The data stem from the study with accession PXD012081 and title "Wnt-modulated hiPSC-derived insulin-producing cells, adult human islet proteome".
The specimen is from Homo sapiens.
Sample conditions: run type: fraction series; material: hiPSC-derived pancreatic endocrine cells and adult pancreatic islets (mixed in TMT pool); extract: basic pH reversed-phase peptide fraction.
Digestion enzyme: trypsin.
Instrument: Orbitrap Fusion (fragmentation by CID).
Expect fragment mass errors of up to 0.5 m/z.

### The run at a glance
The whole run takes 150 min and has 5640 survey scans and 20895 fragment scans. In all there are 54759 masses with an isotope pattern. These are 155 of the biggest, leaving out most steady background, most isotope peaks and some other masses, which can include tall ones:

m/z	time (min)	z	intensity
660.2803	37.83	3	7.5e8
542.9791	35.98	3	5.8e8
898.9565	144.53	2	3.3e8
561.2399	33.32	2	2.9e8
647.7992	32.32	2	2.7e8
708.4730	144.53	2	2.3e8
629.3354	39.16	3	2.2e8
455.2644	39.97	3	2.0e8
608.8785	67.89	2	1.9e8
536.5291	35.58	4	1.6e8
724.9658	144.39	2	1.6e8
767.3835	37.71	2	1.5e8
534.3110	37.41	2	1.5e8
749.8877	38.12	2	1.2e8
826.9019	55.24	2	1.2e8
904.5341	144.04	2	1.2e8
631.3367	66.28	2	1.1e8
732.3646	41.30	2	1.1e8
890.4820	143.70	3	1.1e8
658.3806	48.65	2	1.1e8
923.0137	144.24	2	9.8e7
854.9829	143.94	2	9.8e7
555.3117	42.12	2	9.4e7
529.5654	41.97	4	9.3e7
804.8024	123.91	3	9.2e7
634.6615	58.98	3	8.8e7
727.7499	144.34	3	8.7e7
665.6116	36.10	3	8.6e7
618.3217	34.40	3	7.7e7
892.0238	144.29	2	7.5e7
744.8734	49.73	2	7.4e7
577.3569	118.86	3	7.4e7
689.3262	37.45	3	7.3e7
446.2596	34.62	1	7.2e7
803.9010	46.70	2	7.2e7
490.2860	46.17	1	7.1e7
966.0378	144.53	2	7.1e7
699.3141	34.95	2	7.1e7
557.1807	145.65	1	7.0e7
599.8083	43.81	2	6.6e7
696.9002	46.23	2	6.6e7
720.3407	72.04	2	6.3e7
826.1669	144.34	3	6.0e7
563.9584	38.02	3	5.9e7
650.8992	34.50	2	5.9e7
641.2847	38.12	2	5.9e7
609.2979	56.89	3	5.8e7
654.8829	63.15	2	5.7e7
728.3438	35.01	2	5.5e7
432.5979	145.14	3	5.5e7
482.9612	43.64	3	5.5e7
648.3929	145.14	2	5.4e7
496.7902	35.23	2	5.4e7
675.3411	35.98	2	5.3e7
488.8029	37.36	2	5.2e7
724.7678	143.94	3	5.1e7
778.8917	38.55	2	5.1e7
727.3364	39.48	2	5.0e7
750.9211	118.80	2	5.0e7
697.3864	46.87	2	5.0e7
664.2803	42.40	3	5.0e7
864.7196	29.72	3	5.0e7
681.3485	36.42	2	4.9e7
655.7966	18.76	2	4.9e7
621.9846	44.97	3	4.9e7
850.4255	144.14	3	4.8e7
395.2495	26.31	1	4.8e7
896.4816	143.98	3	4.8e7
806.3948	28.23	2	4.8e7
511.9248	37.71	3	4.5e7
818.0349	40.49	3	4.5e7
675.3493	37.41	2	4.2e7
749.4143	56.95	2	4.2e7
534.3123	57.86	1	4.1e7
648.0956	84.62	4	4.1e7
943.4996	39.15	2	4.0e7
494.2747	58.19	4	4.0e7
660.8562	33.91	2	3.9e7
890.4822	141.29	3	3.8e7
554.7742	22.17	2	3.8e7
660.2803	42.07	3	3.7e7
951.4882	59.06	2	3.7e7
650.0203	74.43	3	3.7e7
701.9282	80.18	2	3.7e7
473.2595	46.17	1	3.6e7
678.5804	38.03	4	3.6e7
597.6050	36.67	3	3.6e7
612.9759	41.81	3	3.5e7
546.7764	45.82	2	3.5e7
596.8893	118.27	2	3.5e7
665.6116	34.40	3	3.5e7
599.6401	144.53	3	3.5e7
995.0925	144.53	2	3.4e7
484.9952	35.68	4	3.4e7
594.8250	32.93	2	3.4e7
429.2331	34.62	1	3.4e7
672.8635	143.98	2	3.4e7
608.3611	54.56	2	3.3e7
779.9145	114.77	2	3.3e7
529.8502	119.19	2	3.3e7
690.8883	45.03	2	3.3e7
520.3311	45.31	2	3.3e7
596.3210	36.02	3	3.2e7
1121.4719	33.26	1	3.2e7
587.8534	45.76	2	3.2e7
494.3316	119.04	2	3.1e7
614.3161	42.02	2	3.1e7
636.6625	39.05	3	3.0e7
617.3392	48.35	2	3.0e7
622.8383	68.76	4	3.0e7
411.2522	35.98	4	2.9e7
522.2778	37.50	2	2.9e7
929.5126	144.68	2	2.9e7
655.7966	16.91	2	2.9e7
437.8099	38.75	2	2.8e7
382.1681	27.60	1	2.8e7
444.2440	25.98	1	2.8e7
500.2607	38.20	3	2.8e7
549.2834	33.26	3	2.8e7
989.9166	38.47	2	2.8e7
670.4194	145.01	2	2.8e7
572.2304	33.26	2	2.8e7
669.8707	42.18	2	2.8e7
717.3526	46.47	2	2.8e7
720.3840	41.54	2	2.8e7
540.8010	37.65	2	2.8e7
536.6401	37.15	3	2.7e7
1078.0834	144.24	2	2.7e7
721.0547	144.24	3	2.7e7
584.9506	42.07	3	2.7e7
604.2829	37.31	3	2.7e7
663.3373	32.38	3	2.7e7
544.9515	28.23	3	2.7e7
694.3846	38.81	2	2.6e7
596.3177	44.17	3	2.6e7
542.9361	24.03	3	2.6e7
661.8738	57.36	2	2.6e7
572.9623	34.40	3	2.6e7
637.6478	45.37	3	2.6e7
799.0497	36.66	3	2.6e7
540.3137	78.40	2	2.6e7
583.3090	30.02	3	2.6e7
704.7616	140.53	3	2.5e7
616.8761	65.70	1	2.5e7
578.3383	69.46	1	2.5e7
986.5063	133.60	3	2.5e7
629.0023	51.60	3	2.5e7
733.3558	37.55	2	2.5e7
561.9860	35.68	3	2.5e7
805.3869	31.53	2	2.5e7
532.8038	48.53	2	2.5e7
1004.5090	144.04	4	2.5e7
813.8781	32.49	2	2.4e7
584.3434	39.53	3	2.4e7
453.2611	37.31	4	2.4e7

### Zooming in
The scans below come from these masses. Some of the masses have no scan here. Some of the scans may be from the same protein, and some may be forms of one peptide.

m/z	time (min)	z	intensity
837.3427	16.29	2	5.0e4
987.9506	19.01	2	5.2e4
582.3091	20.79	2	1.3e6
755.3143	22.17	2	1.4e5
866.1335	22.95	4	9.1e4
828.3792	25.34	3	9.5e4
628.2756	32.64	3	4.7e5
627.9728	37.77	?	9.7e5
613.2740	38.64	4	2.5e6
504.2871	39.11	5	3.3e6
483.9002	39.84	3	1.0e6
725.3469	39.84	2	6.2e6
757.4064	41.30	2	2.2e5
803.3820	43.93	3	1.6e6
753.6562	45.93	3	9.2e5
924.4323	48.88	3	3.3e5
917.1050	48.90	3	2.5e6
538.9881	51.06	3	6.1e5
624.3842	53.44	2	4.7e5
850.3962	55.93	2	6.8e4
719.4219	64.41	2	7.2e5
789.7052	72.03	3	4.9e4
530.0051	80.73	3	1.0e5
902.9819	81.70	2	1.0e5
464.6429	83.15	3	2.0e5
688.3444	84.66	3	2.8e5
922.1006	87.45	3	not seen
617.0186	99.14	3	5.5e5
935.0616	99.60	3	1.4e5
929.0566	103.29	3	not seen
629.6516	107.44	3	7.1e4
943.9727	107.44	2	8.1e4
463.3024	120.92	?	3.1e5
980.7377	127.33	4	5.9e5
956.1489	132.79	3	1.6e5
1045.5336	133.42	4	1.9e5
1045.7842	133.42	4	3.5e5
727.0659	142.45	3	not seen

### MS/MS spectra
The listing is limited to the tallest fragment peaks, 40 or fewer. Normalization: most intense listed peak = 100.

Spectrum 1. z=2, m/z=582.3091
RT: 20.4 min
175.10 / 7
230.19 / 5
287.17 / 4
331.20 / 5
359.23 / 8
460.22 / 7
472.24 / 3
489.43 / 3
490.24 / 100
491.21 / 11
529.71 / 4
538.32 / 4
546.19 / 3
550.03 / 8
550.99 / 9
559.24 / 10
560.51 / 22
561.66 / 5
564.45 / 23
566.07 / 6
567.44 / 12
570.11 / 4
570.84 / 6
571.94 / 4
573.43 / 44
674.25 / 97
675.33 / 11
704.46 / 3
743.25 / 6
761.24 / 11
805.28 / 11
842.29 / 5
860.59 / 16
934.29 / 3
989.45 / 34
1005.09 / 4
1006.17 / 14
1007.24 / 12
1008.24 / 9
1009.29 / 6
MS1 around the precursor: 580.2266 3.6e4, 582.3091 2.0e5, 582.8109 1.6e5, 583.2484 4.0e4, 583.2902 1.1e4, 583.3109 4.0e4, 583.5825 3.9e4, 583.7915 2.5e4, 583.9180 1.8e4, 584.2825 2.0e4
Identified fragments:
- y_1 +R, 175.10
- y_4 +SVE, 490.24
- y_6 +VD, 704.46
- y_7 +T, 805.28
- b_1 +(tmt)-E, 359.23
- b_2 +T, 460.22
- b_3 +V, 559.24
- b_4 +D, 674.25
- b_5 +S, 761.24
- b_6 +V, 860.59
- b_7 +E, 989.45
- y_2-17, 287.17
- y_4-18, 472.24
- b_5-18, 743.25
- b_6-18, 842.29
- a_1, 331.20
- precursor-18^2+, 573.43
- y_4 isotope, 491.21
- b_4 isotope, 675.33
Hits:
- (tmt)-ETVDSVER, 0.99
From: Laminin subunit beta-1 (LAMB1, P07942)

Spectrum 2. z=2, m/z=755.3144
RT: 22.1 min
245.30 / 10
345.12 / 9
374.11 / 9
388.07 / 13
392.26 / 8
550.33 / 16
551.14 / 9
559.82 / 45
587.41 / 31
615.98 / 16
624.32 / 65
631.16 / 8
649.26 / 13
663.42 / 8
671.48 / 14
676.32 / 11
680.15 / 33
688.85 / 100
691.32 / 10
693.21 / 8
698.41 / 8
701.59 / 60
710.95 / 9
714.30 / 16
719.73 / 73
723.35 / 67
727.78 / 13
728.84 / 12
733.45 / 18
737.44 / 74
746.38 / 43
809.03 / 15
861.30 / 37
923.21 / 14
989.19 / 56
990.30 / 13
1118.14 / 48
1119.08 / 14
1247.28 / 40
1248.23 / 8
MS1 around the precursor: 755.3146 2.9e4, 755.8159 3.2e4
Identified fragments:
- y_3 +EED, 392.26
- y_5 +QE, 649.26
- y_6 +C(cam), 809.03
- y_7 +N, 923.21
- b_3 +(tmt)-EDL, 587.41
- b_5 +NC(cam), 861.30
- b_6 +Q, 989.19
- b_8 +EE, 1247.28
- y_3-18, 374.11
- y_5-18, 631.16
- precursor-18^2+, 746.38
- b_6 isotope, 990.30
- b_8 isotope, 1248.23
Hits:
- (tmt)-EDLNC(cam)QEEED, 0.99
From: Eukaryotic translation initiation factor 3 subunit G (EIF3G, O75821)

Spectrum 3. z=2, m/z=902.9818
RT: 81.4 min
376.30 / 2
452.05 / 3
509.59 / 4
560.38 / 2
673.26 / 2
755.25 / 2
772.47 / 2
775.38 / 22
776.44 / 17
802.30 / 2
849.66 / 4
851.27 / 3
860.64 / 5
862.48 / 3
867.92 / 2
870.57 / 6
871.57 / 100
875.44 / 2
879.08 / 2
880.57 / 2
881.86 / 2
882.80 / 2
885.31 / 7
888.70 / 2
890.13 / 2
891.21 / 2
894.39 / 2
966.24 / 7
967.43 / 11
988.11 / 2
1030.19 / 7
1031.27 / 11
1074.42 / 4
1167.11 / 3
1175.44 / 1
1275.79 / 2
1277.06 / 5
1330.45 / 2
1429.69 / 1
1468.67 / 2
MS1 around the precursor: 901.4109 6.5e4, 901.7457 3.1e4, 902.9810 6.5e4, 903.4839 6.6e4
Identified fragments:
- y_1 +K(tmt), 376.30
- y_5, 775.38
- b_4, 802.30
- b_10, 1429.69
Hits:
- (tmt)-M(ox)VYYLDPSSQK(tmt), 0.90
From: N-alpha-acetyltransferase 15, NatA auxiliary subunit (NAA15, Q9BXJ9)

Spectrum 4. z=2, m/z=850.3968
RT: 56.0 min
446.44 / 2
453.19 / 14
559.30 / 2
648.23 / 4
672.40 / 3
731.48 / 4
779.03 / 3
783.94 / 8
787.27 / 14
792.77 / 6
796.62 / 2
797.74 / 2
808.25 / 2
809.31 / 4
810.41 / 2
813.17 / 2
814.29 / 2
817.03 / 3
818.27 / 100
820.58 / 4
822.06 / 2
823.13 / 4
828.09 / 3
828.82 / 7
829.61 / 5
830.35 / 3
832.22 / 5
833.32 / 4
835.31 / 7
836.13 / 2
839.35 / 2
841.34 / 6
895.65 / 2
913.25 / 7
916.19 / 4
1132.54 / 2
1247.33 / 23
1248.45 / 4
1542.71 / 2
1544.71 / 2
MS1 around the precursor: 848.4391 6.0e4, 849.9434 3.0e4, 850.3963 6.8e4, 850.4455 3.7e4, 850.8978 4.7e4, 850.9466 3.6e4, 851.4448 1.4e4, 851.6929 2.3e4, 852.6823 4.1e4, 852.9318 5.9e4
Identified fragments:
- y_3 +YRD, 453.19
- y_7, 913.25
- b_3 +(tmt)-SEI, 559.30
- b_4 +L, 672.40
- b_5 +D, 787.27
- b_6 +E, 916.19
- b_8 +SE, 1132.54
- b_9 +D, 1247.33
- precursor-18^2+, 841.34
- b_9 isotope, 1248.45
Hits:
- (tmt)-SEILDESEDYRD, 0.99
From: Metal transporter CNNM3 (CNNM3, Q8NE01)

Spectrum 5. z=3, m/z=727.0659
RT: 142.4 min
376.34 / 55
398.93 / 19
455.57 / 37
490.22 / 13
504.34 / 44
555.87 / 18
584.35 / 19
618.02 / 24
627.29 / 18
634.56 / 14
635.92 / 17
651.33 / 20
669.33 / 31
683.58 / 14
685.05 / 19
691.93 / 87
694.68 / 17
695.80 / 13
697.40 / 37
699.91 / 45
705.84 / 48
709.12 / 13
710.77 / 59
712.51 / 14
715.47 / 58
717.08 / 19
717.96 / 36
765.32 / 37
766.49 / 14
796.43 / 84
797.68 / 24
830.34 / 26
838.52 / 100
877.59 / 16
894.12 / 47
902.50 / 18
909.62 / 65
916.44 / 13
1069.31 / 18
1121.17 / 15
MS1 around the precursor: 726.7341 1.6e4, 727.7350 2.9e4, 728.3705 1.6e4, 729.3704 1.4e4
Identified fragments:
- y_1 +K(tmt), 376.34
- y_2 +Q, 504.34
- y_3 +M(ox), 651.33
- y_4 +N, 765.32
- y_7^2+ +SEE, 555.87
- y_8^2+ +C(cam), 635.92
- b_3 +(tmt)-QLI, 584.35
- b_4 +L, 697.40
- b_5 +V, 796.43
- b_5^2+, 398.93
- b_6 +L, 909.62
- b_12^2+, 838.52
- b_9-18^2+, 634.56
- b_13^2+ or y_13-18^2+, 902.50
- y_4 isotope, 766.49
Hits:
- (tmt)-QLILVLC(cam)SEENM(ox)QK(tmt), 0.99
From: Leucine-rich PPR motif-containing protein, mitochondrial (LRPPRC, P42704)

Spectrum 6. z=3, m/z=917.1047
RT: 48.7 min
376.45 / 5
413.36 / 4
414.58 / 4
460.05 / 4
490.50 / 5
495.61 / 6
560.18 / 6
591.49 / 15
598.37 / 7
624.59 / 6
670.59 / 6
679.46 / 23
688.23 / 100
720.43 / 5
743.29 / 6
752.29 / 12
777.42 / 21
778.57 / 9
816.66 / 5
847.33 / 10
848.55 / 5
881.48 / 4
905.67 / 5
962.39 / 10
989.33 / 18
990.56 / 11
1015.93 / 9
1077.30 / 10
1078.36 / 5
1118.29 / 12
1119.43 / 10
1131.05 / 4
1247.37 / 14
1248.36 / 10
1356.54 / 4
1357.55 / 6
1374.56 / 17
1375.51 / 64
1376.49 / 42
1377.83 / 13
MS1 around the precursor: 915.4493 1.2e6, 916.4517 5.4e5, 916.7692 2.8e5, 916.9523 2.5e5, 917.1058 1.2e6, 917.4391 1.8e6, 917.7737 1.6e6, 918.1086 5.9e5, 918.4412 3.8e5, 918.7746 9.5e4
Identified fragments:
- y_3 +TNK(tmt), 591.49
- y_4 +E, 720.43
- y_5 +G, 777.42
- y_7 +GQ, 962.39
- y_8 +D, 1077.30
- y_11 +PAE, 1374.56
- y_12^2+ +Q, 752.29
- y_13^2+ +E, 816.66
- b_5, 847.33
- b_7 +AA, 989.33
- b_8 +E, 1118.29
- b_9 +E, 1247.37
- b_10 +Q, 1375.51
- b_17^2+, 1015.93
- y_11-18, 1356.54
- b_10-18^2+ or y_11-17^2+, 679.46
- b_10^2+ or y_11^2+, 688.23
- y_5 isotope, 778.57
- y_8 isotope, 1078.36
- b_8 isotope, 1119.43
- b_9 isotope, 1248.36
- b_10 isotope, 1376.49
Hits:
- (tmt)-EQSIC(cam)AAEEQPAEDGQGETNK(tmt), 0.99
From: Translocation protein SEC63 homolog (SEC63, Q9UGP8)

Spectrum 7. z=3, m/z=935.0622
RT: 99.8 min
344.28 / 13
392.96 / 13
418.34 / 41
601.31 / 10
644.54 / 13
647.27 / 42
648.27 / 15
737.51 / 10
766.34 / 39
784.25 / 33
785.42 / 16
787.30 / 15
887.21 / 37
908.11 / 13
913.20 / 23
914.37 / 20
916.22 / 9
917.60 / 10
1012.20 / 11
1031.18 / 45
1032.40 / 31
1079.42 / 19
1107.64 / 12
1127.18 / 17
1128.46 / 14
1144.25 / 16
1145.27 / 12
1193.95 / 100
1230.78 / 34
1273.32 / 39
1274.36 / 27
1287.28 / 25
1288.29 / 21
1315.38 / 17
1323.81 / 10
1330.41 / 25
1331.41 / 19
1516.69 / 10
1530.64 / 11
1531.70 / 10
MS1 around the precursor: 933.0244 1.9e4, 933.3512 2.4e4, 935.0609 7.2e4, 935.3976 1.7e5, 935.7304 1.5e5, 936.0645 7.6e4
Identified fragments:
- y_3 +GWR, 418.34
- y_6 +GGD, 647.27
- y_7 +H, 784.25
- y_8 +E, 913.20
- y_9 +V, 1012.20
- y_11 +C(cam)D, 1287.28
- y_11^2+, 644.54
- y_12^2+ +W, 737.51
- y_13 +G, 1530.64
- y_21^2+, 1230.78
- b_3 +(tmt)-NPC(cam), 601.31
- b_5 +GE, 787.30
- b_6 +E, 916.22
- b_7 +D, 1031.18
- b_8 +L, 1144.25
- b_9 +E, 1273.32
- b_10 +G, 1330.41
- b_11 +W, 1516.69
- b_16^2+, 1079.42
- b_17^2+ +G, 1107.64
- b_19^2+ +GD, 1193.95
- b_21^2+ +GW, 1315.38
- y_15^2+ or b_13-18^2+, 887.21
- y_6 isotope, 648.27
- y_7 isotope, 785.42
- b_8 isotope, 1145.27
- b_9 isotope, 1274.36
- y_11 isotope, 1288.29
- b_10 isotope, 1331.41
- y_13 isotope, 1531.70
Hits:
- (tmt)-NPC(cam)GEEDLEGWC(cam)DVEHGGDGWR, 0.99
From: F-box only protein 2 (FBXO2, Q9UK22)

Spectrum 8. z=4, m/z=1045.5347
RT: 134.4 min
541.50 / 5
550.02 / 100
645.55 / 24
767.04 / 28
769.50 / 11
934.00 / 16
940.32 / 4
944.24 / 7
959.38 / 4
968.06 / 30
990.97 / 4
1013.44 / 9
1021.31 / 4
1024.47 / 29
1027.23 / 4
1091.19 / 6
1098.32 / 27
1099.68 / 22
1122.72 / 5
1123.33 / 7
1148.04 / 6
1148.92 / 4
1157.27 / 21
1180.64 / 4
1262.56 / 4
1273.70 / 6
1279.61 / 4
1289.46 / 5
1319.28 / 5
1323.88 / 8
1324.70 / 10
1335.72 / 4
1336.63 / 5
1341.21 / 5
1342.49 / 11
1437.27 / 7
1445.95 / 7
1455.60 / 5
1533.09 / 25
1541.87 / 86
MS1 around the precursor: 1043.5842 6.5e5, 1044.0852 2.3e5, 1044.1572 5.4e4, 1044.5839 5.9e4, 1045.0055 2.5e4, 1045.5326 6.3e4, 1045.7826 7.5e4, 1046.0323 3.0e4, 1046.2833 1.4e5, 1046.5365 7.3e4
Identified fragments:
- y_6, 944.24
- y_8 +PG, 1098.32
- y_8^2+, 550.02
- y_12, 1455.60
- y_16^2+, 934.00
- y_17^2+ +N, 990.97
- y_19^2+ +YT, 1122.72
- y_20^2+ +D, 1180.64
- y_22^2+ +TW, 1323.88
- y_30^3+, 1279.61
- b_7, 1289.46
- b_7^2+, 645.55
- b_9^2+ +QD, 767.04
- b_12^2+ +TWD, 968.06
- b_14^2+ +YT, 1099.68
- b_15^2+ +N, 1157.27
- b_17^2+ +PN, 1262.56
- b_18^2+ +L, 1319.28
- b_15-18^2+, 1148.04
Hits:
- (tmt)-LNVFK(tmt)NDQDTWDYTNPNLSGQGDPGSNPNK(tmt)R, 0.90
From: Heterogeneous nuclear ribonucleoprotein L (HNRNPL, P14866)

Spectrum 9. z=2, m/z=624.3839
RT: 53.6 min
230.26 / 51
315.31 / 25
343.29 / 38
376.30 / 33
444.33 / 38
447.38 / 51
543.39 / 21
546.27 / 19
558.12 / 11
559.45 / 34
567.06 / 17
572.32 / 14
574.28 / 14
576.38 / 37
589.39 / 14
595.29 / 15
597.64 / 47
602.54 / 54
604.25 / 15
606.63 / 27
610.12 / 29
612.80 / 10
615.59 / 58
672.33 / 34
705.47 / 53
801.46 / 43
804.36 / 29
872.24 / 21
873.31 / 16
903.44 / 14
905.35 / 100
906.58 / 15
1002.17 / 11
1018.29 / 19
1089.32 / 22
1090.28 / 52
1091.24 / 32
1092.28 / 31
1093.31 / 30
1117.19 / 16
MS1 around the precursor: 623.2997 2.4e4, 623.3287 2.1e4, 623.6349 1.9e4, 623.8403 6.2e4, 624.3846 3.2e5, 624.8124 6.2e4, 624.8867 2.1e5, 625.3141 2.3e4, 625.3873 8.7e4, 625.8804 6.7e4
Identified fragments:
- y_1 +K(tmt), 376.30
- y_2 +A, 447.38
- y_3 +E, 576.38
- y_4 +E, 705.47
- y_5 +V, 804.36
- y_6 +T, 905.35
- b_1 +(tmt)-I, 343.29
- b_2 +T, 444.33
- b_3 +V, 543.39
- b_4 +E, 672.33
- b_5 +E, 801.46
- a_1, 315.31
- precursor-18^2+, 615.59
Hits:
- (tmt)-ITVEEAK(tmt), 0.99
From: Small ribosomal subunit protein eS4, Y isoform 2 (RPS4Y2, Q8TD47) (or a close relative)

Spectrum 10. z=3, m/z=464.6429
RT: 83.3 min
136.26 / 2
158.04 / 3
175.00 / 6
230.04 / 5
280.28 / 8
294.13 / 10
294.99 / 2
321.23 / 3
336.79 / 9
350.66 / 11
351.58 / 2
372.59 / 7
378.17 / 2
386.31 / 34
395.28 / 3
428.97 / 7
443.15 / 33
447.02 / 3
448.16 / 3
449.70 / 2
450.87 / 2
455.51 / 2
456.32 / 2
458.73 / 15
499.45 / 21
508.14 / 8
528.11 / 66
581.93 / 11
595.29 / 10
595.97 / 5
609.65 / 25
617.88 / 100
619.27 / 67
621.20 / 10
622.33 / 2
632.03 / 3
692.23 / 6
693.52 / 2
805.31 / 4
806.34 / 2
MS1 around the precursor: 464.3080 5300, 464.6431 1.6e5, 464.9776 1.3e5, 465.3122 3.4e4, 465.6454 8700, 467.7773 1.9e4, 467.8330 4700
Identified fragments:
- y_1 +R, 175.00
- y_4 +LGY, 508.14
- y_5 +I, 621.20
- y_6 +A, 692.23
- y_7 +I, 805.31
- b_1^2+ +(tmt)-K(tmt), 294.13
- b_2^2+ +I, 350.66
- b_3^2+ +A, 386.31
- b_4^2+ +I, 443.15
- b_5^2+ +L, 499.45
- b_6^2+ +G, 528.11
- b_7^2+ +Y, 609.65
- y_1-17, 158.04
- precursor-18^3+, 458.73
- y_5 isotope, 622.33
- y_7 isotope, 806.34
Hits:
- (tmt)-K(tmt)IAILGYR, 0.99
From: GTP-binding protein Rheb (RHEB, Q15382)

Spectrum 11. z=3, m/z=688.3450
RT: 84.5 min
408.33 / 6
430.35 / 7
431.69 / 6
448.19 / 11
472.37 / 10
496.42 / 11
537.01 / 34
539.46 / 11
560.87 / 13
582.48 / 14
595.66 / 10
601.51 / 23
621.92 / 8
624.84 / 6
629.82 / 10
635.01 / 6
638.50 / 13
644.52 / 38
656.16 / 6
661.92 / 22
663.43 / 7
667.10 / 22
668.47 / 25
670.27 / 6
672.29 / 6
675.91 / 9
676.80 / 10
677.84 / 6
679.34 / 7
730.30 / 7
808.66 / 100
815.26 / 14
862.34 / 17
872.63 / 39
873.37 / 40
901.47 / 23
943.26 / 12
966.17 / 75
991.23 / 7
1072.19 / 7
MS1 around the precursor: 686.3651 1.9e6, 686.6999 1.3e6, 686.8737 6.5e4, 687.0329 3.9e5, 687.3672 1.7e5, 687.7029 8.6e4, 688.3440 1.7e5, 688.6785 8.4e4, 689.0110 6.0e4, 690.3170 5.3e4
Identified fragments:
- y_4, 448.19
- y_6 +GK(tmt), 862.34
- y_6^2+, 431.69
- y_7 +E, 991.23
- y_7^2+, 496.42
- y_8^2+ +E, 560.87
- y_9^2+ +Q, 624.84
- b_3 +(tmt)-YFQ, 668.47
- b_4 +F, 815.26
- b_5 +Q, 943.26
- b_5^2+, 472.37
- b_6^2+ +E, 537.01
- b_7^2+ +E, 601.51
- b_8^2+ +G, 629.82
- b_9^2+ +K(tmt), 808.66
- b_10^2+ +E, 873.37
- b_11^2+ +G, 901.47
- b_12^2+ +E, 966.17
Hits:
- (tmt)-YFQFQEEGK(tmt)EGEN, 0.99
From: Actin-related protein 2/3 complex subunit 2 (ARPC2, O15144)

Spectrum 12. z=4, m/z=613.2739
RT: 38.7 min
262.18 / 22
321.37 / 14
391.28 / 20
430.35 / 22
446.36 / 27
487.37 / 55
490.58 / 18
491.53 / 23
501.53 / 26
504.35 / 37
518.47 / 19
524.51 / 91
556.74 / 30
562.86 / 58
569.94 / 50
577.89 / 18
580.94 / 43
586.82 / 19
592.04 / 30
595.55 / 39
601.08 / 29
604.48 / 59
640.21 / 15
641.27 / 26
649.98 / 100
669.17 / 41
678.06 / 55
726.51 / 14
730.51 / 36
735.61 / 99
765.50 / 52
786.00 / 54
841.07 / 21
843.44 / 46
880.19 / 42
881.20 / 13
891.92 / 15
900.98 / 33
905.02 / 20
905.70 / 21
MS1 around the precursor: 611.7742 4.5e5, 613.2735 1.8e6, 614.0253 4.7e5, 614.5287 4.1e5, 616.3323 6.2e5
Identified fragments:
- y_2 +SR, 262.18
- y_3 +E, 391.28
- y_4 +I, 504.35
- y_5 +H, 641.27
- y_5^2+, 321.37
- y_8^2+ +C(cam)AE, 501.53
- y_9^2+ +H, 569.94
- y_11^2+ +ES, 678.06
- y_12^2+ +D, 735.61
- y_12^3+, 490.58
- y_13^2+ +T, 786.00
- y_13^3+, 524.51
- y_14^2+ +D, 843.44
- y_14^3+, 562.86
- y_15^2+ +D, 900.98
- y_15^3+, 601.08
- b_2 +(tmt)-SI, 430.35
- b_3 +G, 487.37
- b_5 +YD, 765.50
- b_13^2+, 841.07
- b_14^2+ +E, 905.70
- b_17^3+ +HIE, 730.51
- y_12-18^2+, 726.51
- y_15-18^2+, 891.92
- b_9-18^2+ or y_10-18^2+, 604.48
Hits:
- (tmt)-SIGYDDTDESHC(cam)AEHIESR, 0.99
From: Perilipin-2 (PLIN2, Q99541)

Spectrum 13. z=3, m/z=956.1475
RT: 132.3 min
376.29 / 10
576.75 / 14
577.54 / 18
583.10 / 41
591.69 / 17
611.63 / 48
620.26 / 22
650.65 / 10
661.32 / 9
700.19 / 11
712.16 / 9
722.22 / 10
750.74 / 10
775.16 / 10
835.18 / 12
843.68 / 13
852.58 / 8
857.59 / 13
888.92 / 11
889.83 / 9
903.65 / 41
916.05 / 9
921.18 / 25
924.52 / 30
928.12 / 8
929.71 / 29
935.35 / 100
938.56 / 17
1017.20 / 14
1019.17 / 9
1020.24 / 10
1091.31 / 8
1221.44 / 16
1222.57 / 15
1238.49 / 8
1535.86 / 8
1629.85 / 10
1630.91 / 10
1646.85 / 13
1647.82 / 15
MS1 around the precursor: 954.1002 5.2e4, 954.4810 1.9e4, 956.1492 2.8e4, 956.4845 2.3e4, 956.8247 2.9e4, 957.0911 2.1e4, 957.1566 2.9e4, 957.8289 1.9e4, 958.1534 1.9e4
Identified fragments:
- y_5, 722.22
- y_6 +I, 835.18
- b_6^2+, 576.75
- b_7^2+ +M(ox), 650.65
- b_8^2+ +V, 700.19
- b_9^2+ +T, 750.74
- b_12^2+ +GGY, 888.92
- b_13^2+ +A, 924.52
Hits:
- (tmt)-AK(tmt)YESDM(ox)VTGGYAALINLC(cam)C(cam)R, 0.90
From: Leucine-rich PPR motif-containing protein, mitochondrial (LRPPRC, P42704)

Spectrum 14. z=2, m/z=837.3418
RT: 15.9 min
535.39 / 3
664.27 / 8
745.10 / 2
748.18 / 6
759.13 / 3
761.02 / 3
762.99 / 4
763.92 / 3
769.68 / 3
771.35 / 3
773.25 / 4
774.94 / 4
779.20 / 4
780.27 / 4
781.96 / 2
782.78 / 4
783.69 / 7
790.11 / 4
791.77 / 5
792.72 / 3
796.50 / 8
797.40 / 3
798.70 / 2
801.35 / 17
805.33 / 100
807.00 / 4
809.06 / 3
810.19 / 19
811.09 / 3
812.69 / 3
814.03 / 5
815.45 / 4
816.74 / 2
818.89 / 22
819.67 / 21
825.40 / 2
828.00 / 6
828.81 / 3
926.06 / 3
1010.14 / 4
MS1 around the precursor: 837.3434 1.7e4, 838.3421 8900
Identified fragments:
- y_5, 664.27
- y_6 +D, 779.20
- b_4, 748.18
- b_6 +M(ox)D, 1010.14
Hits:
- (tmt)-NC(cam)EDM(ox)DEC(cam)SIR, 0.55
From: Fibrillin-1 (FBN1, P35555), if the peptide is right

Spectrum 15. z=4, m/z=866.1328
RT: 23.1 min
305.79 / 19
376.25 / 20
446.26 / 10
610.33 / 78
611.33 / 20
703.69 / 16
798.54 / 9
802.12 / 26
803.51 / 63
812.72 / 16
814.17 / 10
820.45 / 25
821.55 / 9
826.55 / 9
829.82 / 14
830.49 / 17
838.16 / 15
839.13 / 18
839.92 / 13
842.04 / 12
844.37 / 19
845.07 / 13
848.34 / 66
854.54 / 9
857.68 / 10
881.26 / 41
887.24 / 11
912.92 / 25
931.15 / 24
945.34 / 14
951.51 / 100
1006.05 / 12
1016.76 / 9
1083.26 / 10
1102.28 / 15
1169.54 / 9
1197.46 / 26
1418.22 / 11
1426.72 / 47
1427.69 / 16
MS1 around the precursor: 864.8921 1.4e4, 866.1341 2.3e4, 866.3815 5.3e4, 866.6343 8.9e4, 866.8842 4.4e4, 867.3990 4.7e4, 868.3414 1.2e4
Identified fragments: no ion series assigned
Hits: not identified

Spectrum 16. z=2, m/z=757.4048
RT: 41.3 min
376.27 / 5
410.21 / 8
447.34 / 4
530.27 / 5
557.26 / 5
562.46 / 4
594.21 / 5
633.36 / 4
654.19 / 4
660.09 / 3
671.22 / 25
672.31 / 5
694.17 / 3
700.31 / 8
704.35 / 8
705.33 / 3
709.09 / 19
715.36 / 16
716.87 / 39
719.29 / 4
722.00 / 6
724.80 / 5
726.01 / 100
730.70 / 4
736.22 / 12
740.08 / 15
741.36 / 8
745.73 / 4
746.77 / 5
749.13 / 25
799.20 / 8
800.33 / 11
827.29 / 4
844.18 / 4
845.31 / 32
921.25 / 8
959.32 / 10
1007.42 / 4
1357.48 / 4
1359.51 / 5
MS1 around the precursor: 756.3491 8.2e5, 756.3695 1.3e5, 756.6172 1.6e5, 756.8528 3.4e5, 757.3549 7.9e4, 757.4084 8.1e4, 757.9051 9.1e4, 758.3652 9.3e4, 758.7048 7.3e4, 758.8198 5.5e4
Identified fragments: no ion series assigned
Hits: none found

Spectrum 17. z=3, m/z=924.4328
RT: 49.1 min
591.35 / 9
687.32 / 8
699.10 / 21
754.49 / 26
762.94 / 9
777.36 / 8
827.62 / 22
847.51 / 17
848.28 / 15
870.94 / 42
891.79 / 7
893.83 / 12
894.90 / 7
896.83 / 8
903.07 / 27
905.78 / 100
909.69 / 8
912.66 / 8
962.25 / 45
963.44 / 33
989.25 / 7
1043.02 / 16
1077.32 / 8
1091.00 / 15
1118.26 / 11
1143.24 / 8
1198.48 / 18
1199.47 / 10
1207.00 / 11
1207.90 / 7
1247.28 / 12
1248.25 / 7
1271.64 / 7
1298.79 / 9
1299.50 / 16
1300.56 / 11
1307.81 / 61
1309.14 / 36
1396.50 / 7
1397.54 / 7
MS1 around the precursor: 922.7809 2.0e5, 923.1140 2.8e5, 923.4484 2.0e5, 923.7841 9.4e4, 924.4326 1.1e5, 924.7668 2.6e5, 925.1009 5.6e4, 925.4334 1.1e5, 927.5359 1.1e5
Identified fragments: no ion series assigned
Hits: unknown

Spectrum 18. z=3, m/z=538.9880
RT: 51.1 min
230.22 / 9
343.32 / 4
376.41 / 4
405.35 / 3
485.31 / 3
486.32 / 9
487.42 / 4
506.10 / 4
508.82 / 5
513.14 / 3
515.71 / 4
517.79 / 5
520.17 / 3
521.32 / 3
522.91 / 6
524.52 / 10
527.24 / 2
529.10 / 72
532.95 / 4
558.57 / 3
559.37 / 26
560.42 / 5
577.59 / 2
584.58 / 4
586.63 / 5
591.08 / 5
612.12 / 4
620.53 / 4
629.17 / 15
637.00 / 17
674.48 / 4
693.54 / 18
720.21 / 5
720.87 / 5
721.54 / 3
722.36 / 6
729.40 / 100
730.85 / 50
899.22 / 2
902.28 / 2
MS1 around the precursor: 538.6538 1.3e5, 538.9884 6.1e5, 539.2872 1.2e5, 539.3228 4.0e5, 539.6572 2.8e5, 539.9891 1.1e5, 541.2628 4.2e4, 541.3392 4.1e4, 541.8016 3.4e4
Identified fragments:
- y_1 +K(tmt), 376.41
- y_4^2+ +YC(cam)K(tmt), 529.10
- y_5^2+ +D, 586.63
- y_6^2+ +T, 637.00
- b_1 +(tmt)-L, 343.32
- b_3 +TD, 559.37
- b_4 +Y, 722.36
- b_6^2+ +C(cam)K(tmt), 620.53
- b_3 isotope, 560.42
Hits:
- (tmt)-LTDYC(cam)K(tmt)K(tmt), 0.98
From: Leucine-rich PPR motif-containing protein, mitochondrial (LRPPRC, P42704)

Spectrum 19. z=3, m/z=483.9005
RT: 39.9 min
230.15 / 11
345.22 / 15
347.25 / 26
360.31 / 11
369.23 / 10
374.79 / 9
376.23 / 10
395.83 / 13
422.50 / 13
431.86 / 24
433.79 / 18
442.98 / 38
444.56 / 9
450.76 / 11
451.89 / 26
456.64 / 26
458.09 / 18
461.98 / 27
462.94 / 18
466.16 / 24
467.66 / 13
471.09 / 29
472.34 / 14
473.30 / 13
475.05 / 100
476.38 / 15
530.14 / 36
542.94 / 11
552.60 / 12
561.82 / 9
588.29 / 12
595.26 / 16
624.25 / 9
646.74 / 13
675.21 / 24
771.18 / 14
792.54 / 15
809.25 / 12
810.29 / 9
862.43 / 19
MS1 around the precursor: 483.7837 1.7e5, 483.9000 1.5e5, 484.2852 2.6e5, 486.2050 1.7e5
Identified fragments:
- y_3 +N(deam)GR, 347.25
- y_4 +Q, 475.05
- y_5 +L, 588.29
- y_6^2+ +C(cam), 374.79
- b_1 +(tmt)-D, 345.22
- b_5, 862.43
- b_5^2+, 431.86
- b_7^2+ +LQ, 552.60
Hits:
- (tmt)-DIDEC(cam)LQN(deam)GR, 0.85
From: Fibrillin-1 (FBN1, P35555)

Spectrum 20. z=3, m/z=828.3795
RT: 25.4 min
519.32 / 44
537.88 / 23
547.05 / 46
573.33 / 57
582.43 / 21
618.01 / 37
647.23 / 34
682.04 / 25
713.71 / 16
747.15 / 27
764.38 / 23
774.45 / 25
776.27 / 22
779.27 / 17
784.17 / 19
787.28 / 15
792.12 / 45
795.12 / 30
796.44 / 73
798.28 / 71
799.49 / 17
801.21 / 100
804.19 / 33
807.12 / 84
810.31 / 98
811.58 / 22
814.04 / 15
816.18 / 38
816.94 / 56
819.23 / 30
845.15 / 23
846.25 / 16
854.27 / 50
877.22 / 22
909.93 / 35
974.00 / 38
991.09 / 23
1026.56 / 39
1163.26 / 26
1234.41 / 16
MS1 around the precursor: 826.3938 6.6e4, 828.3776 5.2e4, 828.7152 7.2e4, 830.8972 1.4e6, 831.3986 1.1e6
Identified fragments:
- y_5, 647.23
- y_6 +E, 776.27
- y_7 +T, 877.22
- y_14^2+, 811.58
- b_8, 1163.26
- b_8^2+, 582.43
- b_9 +A, 1234.41
- b_9^2+, 618.01
- b_10^2+ +E, 682.04
- b_12^2+ +EN, 804.19
- b_13^2+ +T, 854.27
- b_16^2+ +EQS, 1026.56
- a_2 or y_4, 519.32
- b_2 or b_7^2+, 547.05
- y_13^2+ or b_11^2+, 747.15
- b_13-18^2+ or b_5-17, 845.15
- y_8 or b_6, 991.09
Hits:
- (ac)-M(ox)K(tmt)PAM(ox)ETAAEENTEQSQER, 0.99
From: Neuronal membrane glycoprotein M6-b (GPM6B, Q13491)

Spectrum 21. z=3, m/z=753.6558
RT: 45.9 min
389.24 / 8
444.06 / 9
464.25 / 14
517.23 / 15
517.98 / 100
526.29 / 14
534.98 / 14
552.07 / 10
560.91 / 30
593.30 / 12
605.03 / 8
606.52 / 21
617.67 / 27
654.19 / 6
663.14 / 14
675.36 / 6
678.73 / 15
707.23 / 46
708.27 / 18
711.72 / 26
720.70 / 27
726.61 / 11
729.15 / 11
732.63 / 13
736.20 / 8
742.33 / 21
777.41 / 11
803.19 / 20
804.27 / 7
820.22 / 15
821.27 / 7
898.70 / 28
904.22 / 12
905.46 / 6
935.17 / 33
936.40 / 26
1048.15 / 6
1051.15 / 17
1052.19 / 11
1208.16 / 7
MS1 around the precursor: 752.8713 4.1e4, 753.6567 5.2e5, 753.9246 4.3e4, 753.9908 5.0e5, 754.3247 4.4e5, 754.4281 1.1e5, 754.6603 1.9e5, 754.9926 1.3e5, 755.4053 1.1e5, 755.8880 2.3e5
Identified fragments:
- y_3 +C(cam)ER, 464.25
- y_4 +E, 593.30
- y_5 +N, 707.23
- y_6 +I, 820.22
- y_7 +D, 935.17
- y_8 +L, 1048.15
- y_9 +C(cam), 1208.16
- y_9^2+, 605.03
- y_10^2+ +M(ox), 678.73
- y_11^2+ +T, 729.15
- b_4, 675.36
- b_5 +Q, 803.19
- b_6 +T, 904.22
- b_7 +M(ox), 1051.15
- b_7^2+, 526.29
- b_8^2+ +C(cam), 606.52
- b_9^2+ +L, 663.14
- b_13^2+ or y_14-18^2+, 898.70
- y_5 isotope, 708.27
- b_5 isotope, 804.27
- y_6 isotope, 821.27
- b_7 isotope, 1052.19
Hits:
- (tmt)-TNDDQTM(ox)C(cam)LDINEC(cam)ER, 0.99
From: Fibrillin-1 (FBN1, P35555)

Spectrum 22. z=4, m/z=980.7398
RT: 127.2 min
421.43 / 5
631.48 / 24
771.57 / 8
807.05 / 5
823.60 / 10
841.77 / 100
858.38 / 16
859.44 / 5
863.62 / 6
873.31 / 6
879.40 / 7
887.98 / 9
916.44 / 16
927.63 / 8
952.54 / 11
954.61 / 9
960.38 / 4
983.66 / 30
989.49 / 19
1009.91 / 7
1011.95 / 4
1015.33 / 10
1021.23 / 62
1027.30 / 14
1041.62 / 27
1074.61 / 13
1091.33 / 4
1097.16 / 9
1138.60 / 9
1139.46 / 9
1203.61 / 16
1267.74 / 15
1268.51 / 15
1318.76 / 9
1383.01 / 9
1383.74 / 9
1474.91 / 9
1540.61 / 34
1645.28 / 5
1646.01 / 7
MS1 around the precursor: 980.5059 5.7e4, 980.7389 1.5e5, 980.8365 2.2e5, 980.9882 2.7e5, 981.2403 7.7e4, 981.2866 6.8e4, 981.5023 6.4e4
Identified fragments:
- y_4, 631.48
- y_6 +PI, 841.77
- y_6^2+, 421.43
- y_7 +L, 954.61
- y_8 +S, 1041.62
- b_12^2+, 887.98
- b_13^2+ +E, 952.54
- b_14^2+ +D, 1009.91
- b_15^2+ +E, 1074.61
- b_16^2+ +E, 1139.46
- b_19^2+ +EET, 1318.76
- b_20^2+ +E, 1383.01
- b_23^2+ +NSL, 1540.61
- b_25^2+ +PI, 1645.28
- y_10-17, 1267.74
- b_22-18^2+, 1474.91
- b_11^2+ or y_6-18, 823.60
- b_17^2+ or a_9, 1203.61
Hits:
- (tmt)-AEVTEEVEDGK(tmt)EEDEEEETENSLPIPASK(tmt), 0.99
From: STE20-like serine/threonine-protein kinase (SLK, Q9H2G2)

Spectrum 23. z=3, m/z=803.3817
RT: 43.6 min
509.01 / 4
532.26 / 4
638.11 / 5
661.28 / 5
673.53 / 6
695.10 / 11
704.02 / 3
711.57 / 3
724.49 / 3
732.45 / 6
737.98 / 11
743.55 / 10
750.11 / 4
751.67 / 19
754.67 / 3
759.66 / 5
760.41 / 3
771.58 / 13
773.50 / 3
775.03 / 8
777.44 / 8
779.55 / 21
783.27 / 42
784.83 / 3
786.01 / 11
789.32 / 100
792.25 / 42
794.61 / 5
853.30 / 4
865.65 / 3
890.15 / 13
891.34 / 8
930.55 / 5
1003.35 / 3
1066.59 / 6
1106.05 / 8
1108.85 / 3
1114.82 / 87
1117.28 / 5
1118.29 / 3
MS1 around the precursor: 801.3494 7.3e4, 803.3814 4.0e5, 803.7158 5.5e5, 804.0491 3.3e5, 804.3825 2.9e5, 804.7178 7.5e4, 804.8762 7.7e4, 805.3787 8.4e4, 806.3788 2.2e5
Identified fragments: no ion series assigned
Hits: no confident match

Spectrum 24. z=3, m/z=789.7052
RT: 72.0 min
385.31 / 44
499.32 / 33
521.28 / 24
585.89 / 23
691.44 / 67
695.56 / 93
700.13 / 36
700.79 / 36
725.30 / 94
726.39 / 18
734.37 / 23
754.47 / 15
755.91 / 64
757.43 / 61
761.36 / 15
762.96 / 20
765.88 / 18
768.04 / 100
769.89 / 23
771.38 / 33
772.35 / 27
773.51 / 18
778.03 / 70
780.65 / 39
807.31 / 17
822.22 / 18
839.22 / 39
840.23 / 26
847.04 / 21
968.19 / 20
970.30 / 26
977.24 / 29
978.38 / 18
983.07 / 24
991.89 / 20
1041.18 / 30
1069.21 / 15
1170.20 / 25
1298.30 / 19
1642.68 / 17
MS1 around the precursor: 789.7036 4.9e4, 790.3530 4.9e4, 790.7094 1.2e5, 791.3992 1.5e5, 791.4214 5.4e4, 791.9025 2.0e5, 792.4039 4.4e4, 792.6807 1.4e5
Identified fragments:
- y_3 +PLR, 385.31
- y_4 +N, 499.32
- y_6 +PE, 725.30
- y_7 +N, 839.22
- y_8 +E, 968.19
- y_9 +T, 1069.21
- y_13^2+, 780.65
- b_5, 807.31
- b_6 +Y, 970.30
- b_7 +A, 1041.18
- b_7^2+, 521.28
- b_8 +E, 1170.20
- b_8^2+, 585.89
- b_9 +Q, 1298.30
- b_10^2+ +T, 700.79
- b_12 +EN, 1642.68
- b_15^2+ +PEN, 991.89
- b_10-18^2+, 691.44
- b_11-18^2+, 755.91
- b_15-18^2+, 983.07
- y_7-17 or b_12^2+, 822.22
- y_6 isotope, 726.39
- y_7 isotope, 840.23
Hits:
- (tmt)-VTDDM(ox)YAEQTENPENPLR, 0.99
From: Transcriptional regulator QRICH1 (QRICH1, Q2TAL8)

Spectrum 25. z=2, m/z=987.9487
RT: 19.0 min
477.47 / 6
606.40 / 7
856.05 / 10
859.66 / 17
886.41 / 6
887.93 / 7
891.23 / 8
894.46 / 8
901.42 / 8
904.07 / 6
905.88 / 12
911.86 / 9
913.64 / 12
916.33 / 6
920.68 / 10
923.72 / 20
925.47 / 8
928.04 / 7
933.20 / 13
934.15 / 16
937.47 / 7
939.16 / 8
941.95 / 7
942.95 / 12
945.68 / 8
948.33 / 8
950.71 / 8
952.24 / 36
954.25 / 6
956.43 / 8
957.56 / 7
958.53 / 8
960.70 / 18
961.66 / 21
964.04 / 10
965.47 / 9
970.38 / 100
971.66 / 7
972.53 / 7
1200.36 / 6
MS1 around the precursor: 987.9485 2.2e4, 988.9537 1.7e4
Identified fragments: no ion series assigned
Hits: unassigned

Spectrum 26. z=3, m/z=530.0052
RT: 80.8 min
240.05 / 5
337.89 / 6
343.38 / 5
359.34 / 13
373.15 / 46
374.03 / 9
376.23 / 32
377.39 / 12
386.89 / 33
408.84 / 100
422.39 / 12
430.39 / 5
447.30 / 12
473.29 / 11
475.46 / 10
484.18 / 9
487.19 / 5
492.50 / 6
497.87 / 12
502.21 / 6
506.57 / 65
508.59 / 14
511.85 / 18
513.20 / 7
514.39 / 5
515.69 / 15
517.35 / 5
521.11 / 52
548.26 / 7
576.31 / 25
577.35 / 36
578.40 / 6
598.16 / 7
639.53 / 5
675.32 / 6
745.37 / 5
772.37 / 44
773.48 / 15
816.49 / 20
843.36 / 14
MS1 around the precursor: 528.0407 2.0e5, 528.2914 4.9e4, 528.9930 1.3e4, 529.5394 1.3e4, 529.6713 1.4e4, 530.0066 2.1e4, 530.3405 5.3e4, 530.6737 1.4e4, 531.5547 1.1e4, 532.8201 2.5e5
Identified fragments:
- y_1 +K(tmt), 376.23
- y_2 +V, 475.46
- y_3 +T, 576.31
- y_4 +V, 675.32
- y_5 +P, 772.37
- y_5^2+, 386.89
- y_6 +A, 843.36
- y_6^2+, 422.39
- b_3 +(tmt)-LPH, 577.35
- b_4^2+ +P, 337.89
- b_5 +A, 745.37
- b_5^2+, 373.15
- b_6 +A, 816.49
- b_6^2+, 408.84
- b_9-18^2+, 548.26
- y_8^2+ or b_8^2+, 506.57
- y_1 isotope, 377.39
- b_3 isotope, 578.40
- y_5 isotope, 773.48
Hits:
- (tmt)-LPHPAAPVTVK(tmt), 0.99
From: DNA polymerase epsilon catalytic subunit A (POLE, Q07864)

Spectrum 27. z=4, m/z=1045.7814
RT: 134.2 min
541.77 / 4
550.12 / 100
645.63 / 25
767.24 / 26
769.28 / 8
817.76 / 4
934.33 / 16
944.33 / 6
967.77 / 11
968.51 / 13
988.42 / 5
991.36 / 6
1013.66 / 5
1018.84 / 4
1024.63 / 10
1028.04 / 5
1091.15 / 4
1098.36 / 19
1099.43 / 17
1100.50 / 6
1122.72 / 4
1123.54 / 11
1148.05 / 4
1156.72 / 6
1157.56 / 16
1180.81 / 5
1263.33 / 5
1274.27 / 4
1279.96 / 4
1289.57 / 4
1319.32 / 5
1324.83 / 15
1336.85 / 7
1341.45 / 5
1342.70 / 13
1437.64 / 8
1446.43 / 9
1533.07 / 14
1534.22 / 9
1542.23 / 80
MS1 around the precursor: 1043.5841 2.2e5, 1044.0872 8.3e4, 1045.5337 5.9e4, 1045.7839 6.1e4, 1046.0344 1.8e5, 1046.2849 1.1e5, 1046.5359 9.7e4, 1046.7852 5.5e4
Identified fragments:
- y_6, 944.33
- y_8 +PG, 1098.36
- y_8^2+, 550.12
- y_16^2+, 934.33
- y_17^2+ +N(deam), 991.36
- y_19^2+ +YT, 1123.54
- y_20^2+ +D, 1180.81
- y_22^2+ +TW, 1324.83
- y_30^3+, 1279.96
- b_7, 1289.57
- b_7^2+, 645.63
- b_9^2+ +QD, 767.24
- b_12^2+ +TWD, 967.77
- b_23^2+, 1542.23
- b_15^2+ or b_6-17, 1157.56
- y_24^2+ or b_21-18^2+, 1446.43
- b_23-17^2+ or b_23-18^2+, 1533.07
- y_8 isotope, 1099.43
Hits:
- (tmt)-LNVFK(tmt)NDQDTWDYTN(deam)PNLSGQGDPGSNPNK(tmt)R, 0.35
- (tmt)-LNVFK(tmt)NDQDTWDYTNPN(deam)LSGQGDPGSNPNK(tmt)R, 0.15
- (tmt)-LN(deam)VFK(tmt)NDQDTWDYTNPNLSGQGDPGSNPNK(tmt)R, 0.10
- (tmt)-LNVFK(tmt)N(deam)DQDTWDYTNPNLSGQGDPGSNPNK(tmt)R, 0.10
Localization is not certain.
From: Heterogeneous nuclear ribonucleoprotein L (HNRNPL, P14866), if the peptide is right

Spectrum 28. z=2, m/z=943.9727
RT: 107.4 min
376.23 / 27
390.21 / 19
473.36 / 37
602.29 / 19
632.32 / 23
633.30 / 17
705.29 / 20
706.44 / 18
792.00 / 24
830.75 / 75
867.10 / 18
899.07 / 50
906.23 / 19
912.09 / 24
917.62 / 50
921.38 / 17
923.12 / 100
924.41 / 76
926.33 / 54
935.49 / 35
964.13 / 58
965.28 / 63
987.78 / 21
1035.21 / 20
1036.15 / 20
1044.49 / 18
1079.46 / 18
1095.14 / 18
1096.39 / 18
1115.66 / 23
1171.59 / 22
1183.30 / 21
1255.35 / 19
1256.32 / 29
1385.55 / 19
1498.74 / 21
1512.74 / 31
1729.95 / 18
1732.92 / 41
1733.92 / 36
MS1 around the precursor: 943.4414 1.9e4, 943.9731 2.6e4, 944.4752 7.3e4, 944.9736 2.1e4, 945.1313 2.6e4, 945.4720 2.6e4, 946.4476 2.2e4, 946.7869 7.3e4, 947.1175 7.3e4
Identified fragments:
- y_1 +K(tmt), 376.23
- y_4 +SLE, 705.29
- y_6 +AF, 923.12
- y_8 +GD, 1095.14
- y_9 +C(cam), 1255.35
- b_1 +(tmt)-C(cam), 390.21
- b_3 +LE, 632.32
- b_4 +C(cam), 792.00
- b_6 +GD, 964.13
- b_7 +A, 1035.21
- y_6-17, 906.23
Hits:
- (tmt)-C(cam)LEC(cam)GDAFSLEK(tmt), 0.98
From: Zinc finger protein 687 (ZNF687, Q8N1G0)

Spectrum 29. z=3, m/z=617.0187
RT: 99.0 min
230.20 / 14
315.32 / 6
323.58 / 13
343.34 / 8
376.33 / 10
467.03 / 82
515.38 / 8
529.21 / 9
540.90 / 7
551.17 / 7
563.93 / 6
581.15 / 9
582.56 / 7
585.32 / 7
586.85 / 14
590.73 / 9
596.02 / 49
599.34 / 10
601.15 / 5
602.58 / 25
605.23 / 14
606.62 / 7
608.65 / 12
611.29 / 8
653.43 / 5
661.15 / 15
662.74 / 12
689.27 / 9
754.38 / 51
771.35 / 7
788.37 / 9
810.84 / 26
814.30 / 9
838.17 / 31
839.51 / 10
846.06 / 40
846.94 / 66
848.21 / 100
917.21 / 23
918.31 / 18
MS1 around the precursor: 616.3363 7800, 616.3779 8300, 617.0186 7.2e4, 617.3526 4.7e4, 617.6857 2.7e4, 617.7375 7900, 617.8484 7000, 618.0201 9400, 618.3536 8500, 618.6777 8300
Identified fragments:
- y_6^2+, 467.03
- y_8^2+ +VE, 581.15
- y_10^2+ +WC(cam), 754.38
- b_1 +(tmt)-L, 343.34
- b_2 +W, 529.21
- b_3 +C(cam), 689.27
- b_4 +V, 788.37
- b_5 +E, 917.21
- b_8^2+ +TGE, 602.58
- b_10^2+ +IK(tmt), 838.17
- y_2-17, 515.38
- a_1, 315.32
- y_9^2+ or a_3, 661.15
Hits:
- (tmt)-LWC(cam)VETGEIK(tmt)R, 0.99
From: Target of rapamycin complex subunit LST8 (MLST8, Q9BVC4)

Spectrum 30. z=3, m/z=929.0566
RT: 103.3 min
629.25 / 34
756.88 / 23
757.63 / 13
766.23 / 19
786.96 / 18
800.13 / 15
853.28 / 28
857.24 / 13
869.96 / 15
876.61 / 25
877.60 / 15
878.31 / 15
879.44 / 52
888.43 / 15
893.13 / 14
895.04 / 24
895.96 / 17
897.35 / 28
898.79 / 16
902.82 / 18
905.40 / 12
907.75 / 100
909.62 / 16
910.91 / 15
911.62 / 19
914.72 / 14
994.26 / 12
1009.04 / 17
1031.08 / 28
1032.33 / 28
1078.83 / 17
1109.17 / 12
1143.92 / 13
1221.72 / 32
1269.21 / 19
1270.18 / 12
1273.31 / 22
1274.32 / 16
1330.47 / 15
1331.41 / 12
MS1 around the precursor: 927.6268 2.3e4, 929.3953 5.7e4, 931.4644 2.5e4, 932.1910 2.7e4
Against scan 7, the neutral mass is about 18.02 Da lighter. Shared peaks include scan 7's b_5, b_7, b_9 and b_10. Moved by the same mass: scan 7's y_6 to 629.25, y_7 to 766.23, y_8 to 895.04, y_9 to 994.26, y_11 to 1269.21.
Identified fragments:
- y_6, 629.25
- y_7 +H, 766.23
- y_8 +E, 895.04
- y_9 +V, 994.26
- y_10 +D, 1109.17
- y_11 +C(cam), 1269.21
- y_13^2+ +GW, 756.88
- y_21^2+, 1221.72
- b_5, 786.96
- b_7 +ED, 1031.08
- b_9 +LE, 1273.31
- b_10 +G, 1330.47
- b_16^2+, 1078.83
- y_8 isotope, 895.96
- y_11 isotope, 1270.18
- b_9 isotope, 1274.32
- b_10 isotope, 1331.41
Hits:
- (tmt)-NPC(cam)GEEDLEGWC(cam)DVEHGGD(-h2o)GWR, 0.80
From: F-box only protein 2 (FBXO2, Q9UK22), if the peptide is right

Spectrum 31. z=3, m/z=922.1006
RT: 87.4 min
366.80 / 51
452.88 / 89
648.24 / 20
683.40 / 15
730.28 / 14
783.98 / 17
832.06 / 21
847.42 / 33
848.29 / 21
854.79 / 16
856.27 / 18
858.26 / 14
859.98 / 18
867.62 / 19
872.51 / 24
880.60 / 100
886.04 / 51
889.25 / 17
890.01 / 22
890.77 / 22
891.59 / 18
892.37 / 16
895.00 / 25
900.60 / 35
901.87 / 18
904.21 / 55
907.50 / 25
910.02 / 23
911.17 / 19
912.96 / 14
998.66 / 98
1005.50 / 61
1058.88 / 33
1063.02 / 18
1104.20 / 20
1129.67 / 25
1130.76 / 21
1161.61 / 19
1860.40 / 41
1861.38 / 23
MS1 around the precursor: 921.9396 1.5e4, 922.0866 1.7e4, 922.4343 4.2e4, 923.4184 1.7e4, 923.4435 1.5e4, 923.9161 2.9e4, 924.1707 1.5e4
Identified fragments:
- y_7^2+, 366.80
- y_8 +D, 847.42
- y_9 +G, 904.21
- y_9^2+, 452.88
- y_17^2+, 880.60
- y_20^2+ +LED, 1058.88
- b_4, 648.24
- b_7 +LED, 1005.50
- b_9 +VG, 1161.61
- b_6-18, 872.51
- y_8 isotope, 848.29
Hits:
- (tmt)-SESDLEDVGPTAEWN(deam)GDGSGSLRR, 0.90
From: Kinesin light chain 2 (KLC2, Q9H0B6)

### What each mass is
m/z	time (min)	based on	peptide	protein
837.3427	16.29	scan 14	(tmt)-NC(cam)EDM(ox)DEC(cam)SIR (uncertain)	FBN1, if the peptide is right
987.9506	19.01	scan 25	no label	-
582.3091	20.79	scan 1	(tmt)-ETVDSVER	LAMB1
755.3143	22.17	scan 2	(tmt)-EDLNC(cam)QEEED	EIF3G
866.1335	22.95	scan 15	no label	-
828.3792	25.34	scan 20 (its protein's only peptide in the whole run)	(ac)-M(ox)K(tmt)PAM(ox)ETAAEENTEQSQER	GPM6B (rests on one peptide)
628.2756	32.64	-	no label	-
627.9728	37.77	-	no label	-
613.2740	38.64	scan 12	(tmt)-SIGYDDTDESHC(cam)AEHIESR	PLIN2
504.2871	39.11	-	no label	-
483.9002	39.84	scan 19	(tmt)-DIDEC(cam)LQN(deam)GR	FBN1
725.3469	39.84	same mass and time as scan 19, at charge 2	(tmt)-DIDEC(cam)LQN(deam)GR	FBN1
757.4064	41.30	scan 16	no label	-
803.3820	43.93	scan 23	no label	-
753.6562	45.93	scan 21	(tmt)-TNDDQTM(ox)C(cam)LDINEC(cam)ER	FBN1
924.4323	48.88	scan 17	no label	-
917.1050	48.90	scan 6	(tmt)-EQSIC(cam)AAEEQPAEDGQGETNK(tmt)	SEC63
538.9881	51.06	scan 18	(tmt)-LTDYC(cam)K(tmt)K(tmt)	LRPPRC
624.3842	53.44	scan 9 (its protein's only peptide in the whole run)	(tmt)-ITVEEAK(tmt)	RPS4Y2 (or a close relative) (rests on one peptide)
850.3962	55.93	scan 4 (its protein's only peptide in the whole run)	(tmt)-SEILDESEDYRD	CNNM3 (rests on one peptide)
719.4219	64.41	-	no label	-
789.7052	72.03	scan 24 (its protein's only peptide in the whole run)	(tmt)-VTDDM(ox)YAEQTENPENPLR	QRICH1 (rests on one peptide)
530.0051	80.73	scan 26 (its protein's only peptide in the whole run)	(tmt)-LPHPAAPVTVK(tmt)	POLE (rests on one peptide)
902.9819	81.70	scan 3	(tmt)-M(ox)VYYLDPSSQK(tmt)	NAA15
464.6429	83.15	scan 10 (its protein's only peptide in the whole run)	(tmt)-K(tmt)IAILGYR	RHEB (rests on one peptide)
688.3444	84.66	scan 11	(tmt)-YFQFQEEGK(tmt)EGEN	ARPC2
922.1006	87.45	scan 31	(tmt)-SESDLEDVGPTAEWN(deam)GDGSGSLRR	KLC2
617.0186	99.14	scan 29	(tmt)-LWC(cam)VETGEIK(tmt)R	MLST8
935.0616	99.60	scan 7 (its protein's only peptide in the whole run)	(tmt)-NPC(cam)GEEDLEGWC(cam)DVEHGGDGWR	FBXO2 (rests on one peptide)
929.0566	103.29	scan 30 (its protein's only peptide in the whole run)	(tmt)-NPC(cam)GEEDLEGWC(cam)DVEHGGD(-h2o)GWR (uncertain)	FBXO2, if the peptide is right (rests on one peptide)
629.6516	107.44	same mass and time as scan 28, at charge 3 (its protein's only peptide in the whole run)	(tmt)-C(cam)LEC(cam)GDAFSLEK(tmt)	ZNF687 (rests on one peptide)
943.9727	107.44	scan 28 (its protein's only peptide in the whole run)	(tmt)-C(cam)LEC(cam)GDAFSLEK(tmt)	ZNF687 (rests on one peptide)
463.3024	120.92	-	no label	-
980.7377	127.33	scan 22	(tmt)-AEVTEEVEDGK(tmt)EEDEEEETENSLPIPASK(tmt)	SLK
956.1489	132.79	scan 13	(tmt)-AK(tmt)YESDM(ox)VTGGYAALINLC(cam)C(cam)R	LRPPRC
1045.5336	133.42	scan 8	(tmt)-LNVFK(tmt)NDQDTWDYTNPNLSGQGDPGSNPNK(tmt)R	HNRNPL
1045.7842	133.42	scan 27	(tmt)-LNVFK(tmt)NDQDTWDYTN(deam)PNLSGQGDPGSNPNK(tmt)R (only a guess)	HNRNPL, if the peptide is right
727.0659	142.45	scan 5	(tmt)-QLILVLC(cam)SEENM(ox)QK(tmt)	LRPPRC

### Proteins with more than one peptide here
- Scans 5, 13 and 18: 3 peptides of Leucine-rich PPR motif-containing protein, mitochondrial (LRPPRC, P42704). These scans cover residues 390-396, 684-697 and 703-723 of its 1394 residues.
- Scans 19 and 21: 2 peptides of Fibrillin-1 (FBN1, P35555). These scans cover residues 530-539 and 1882-1897 of its 2871 residues. Scan 14 may belong here too.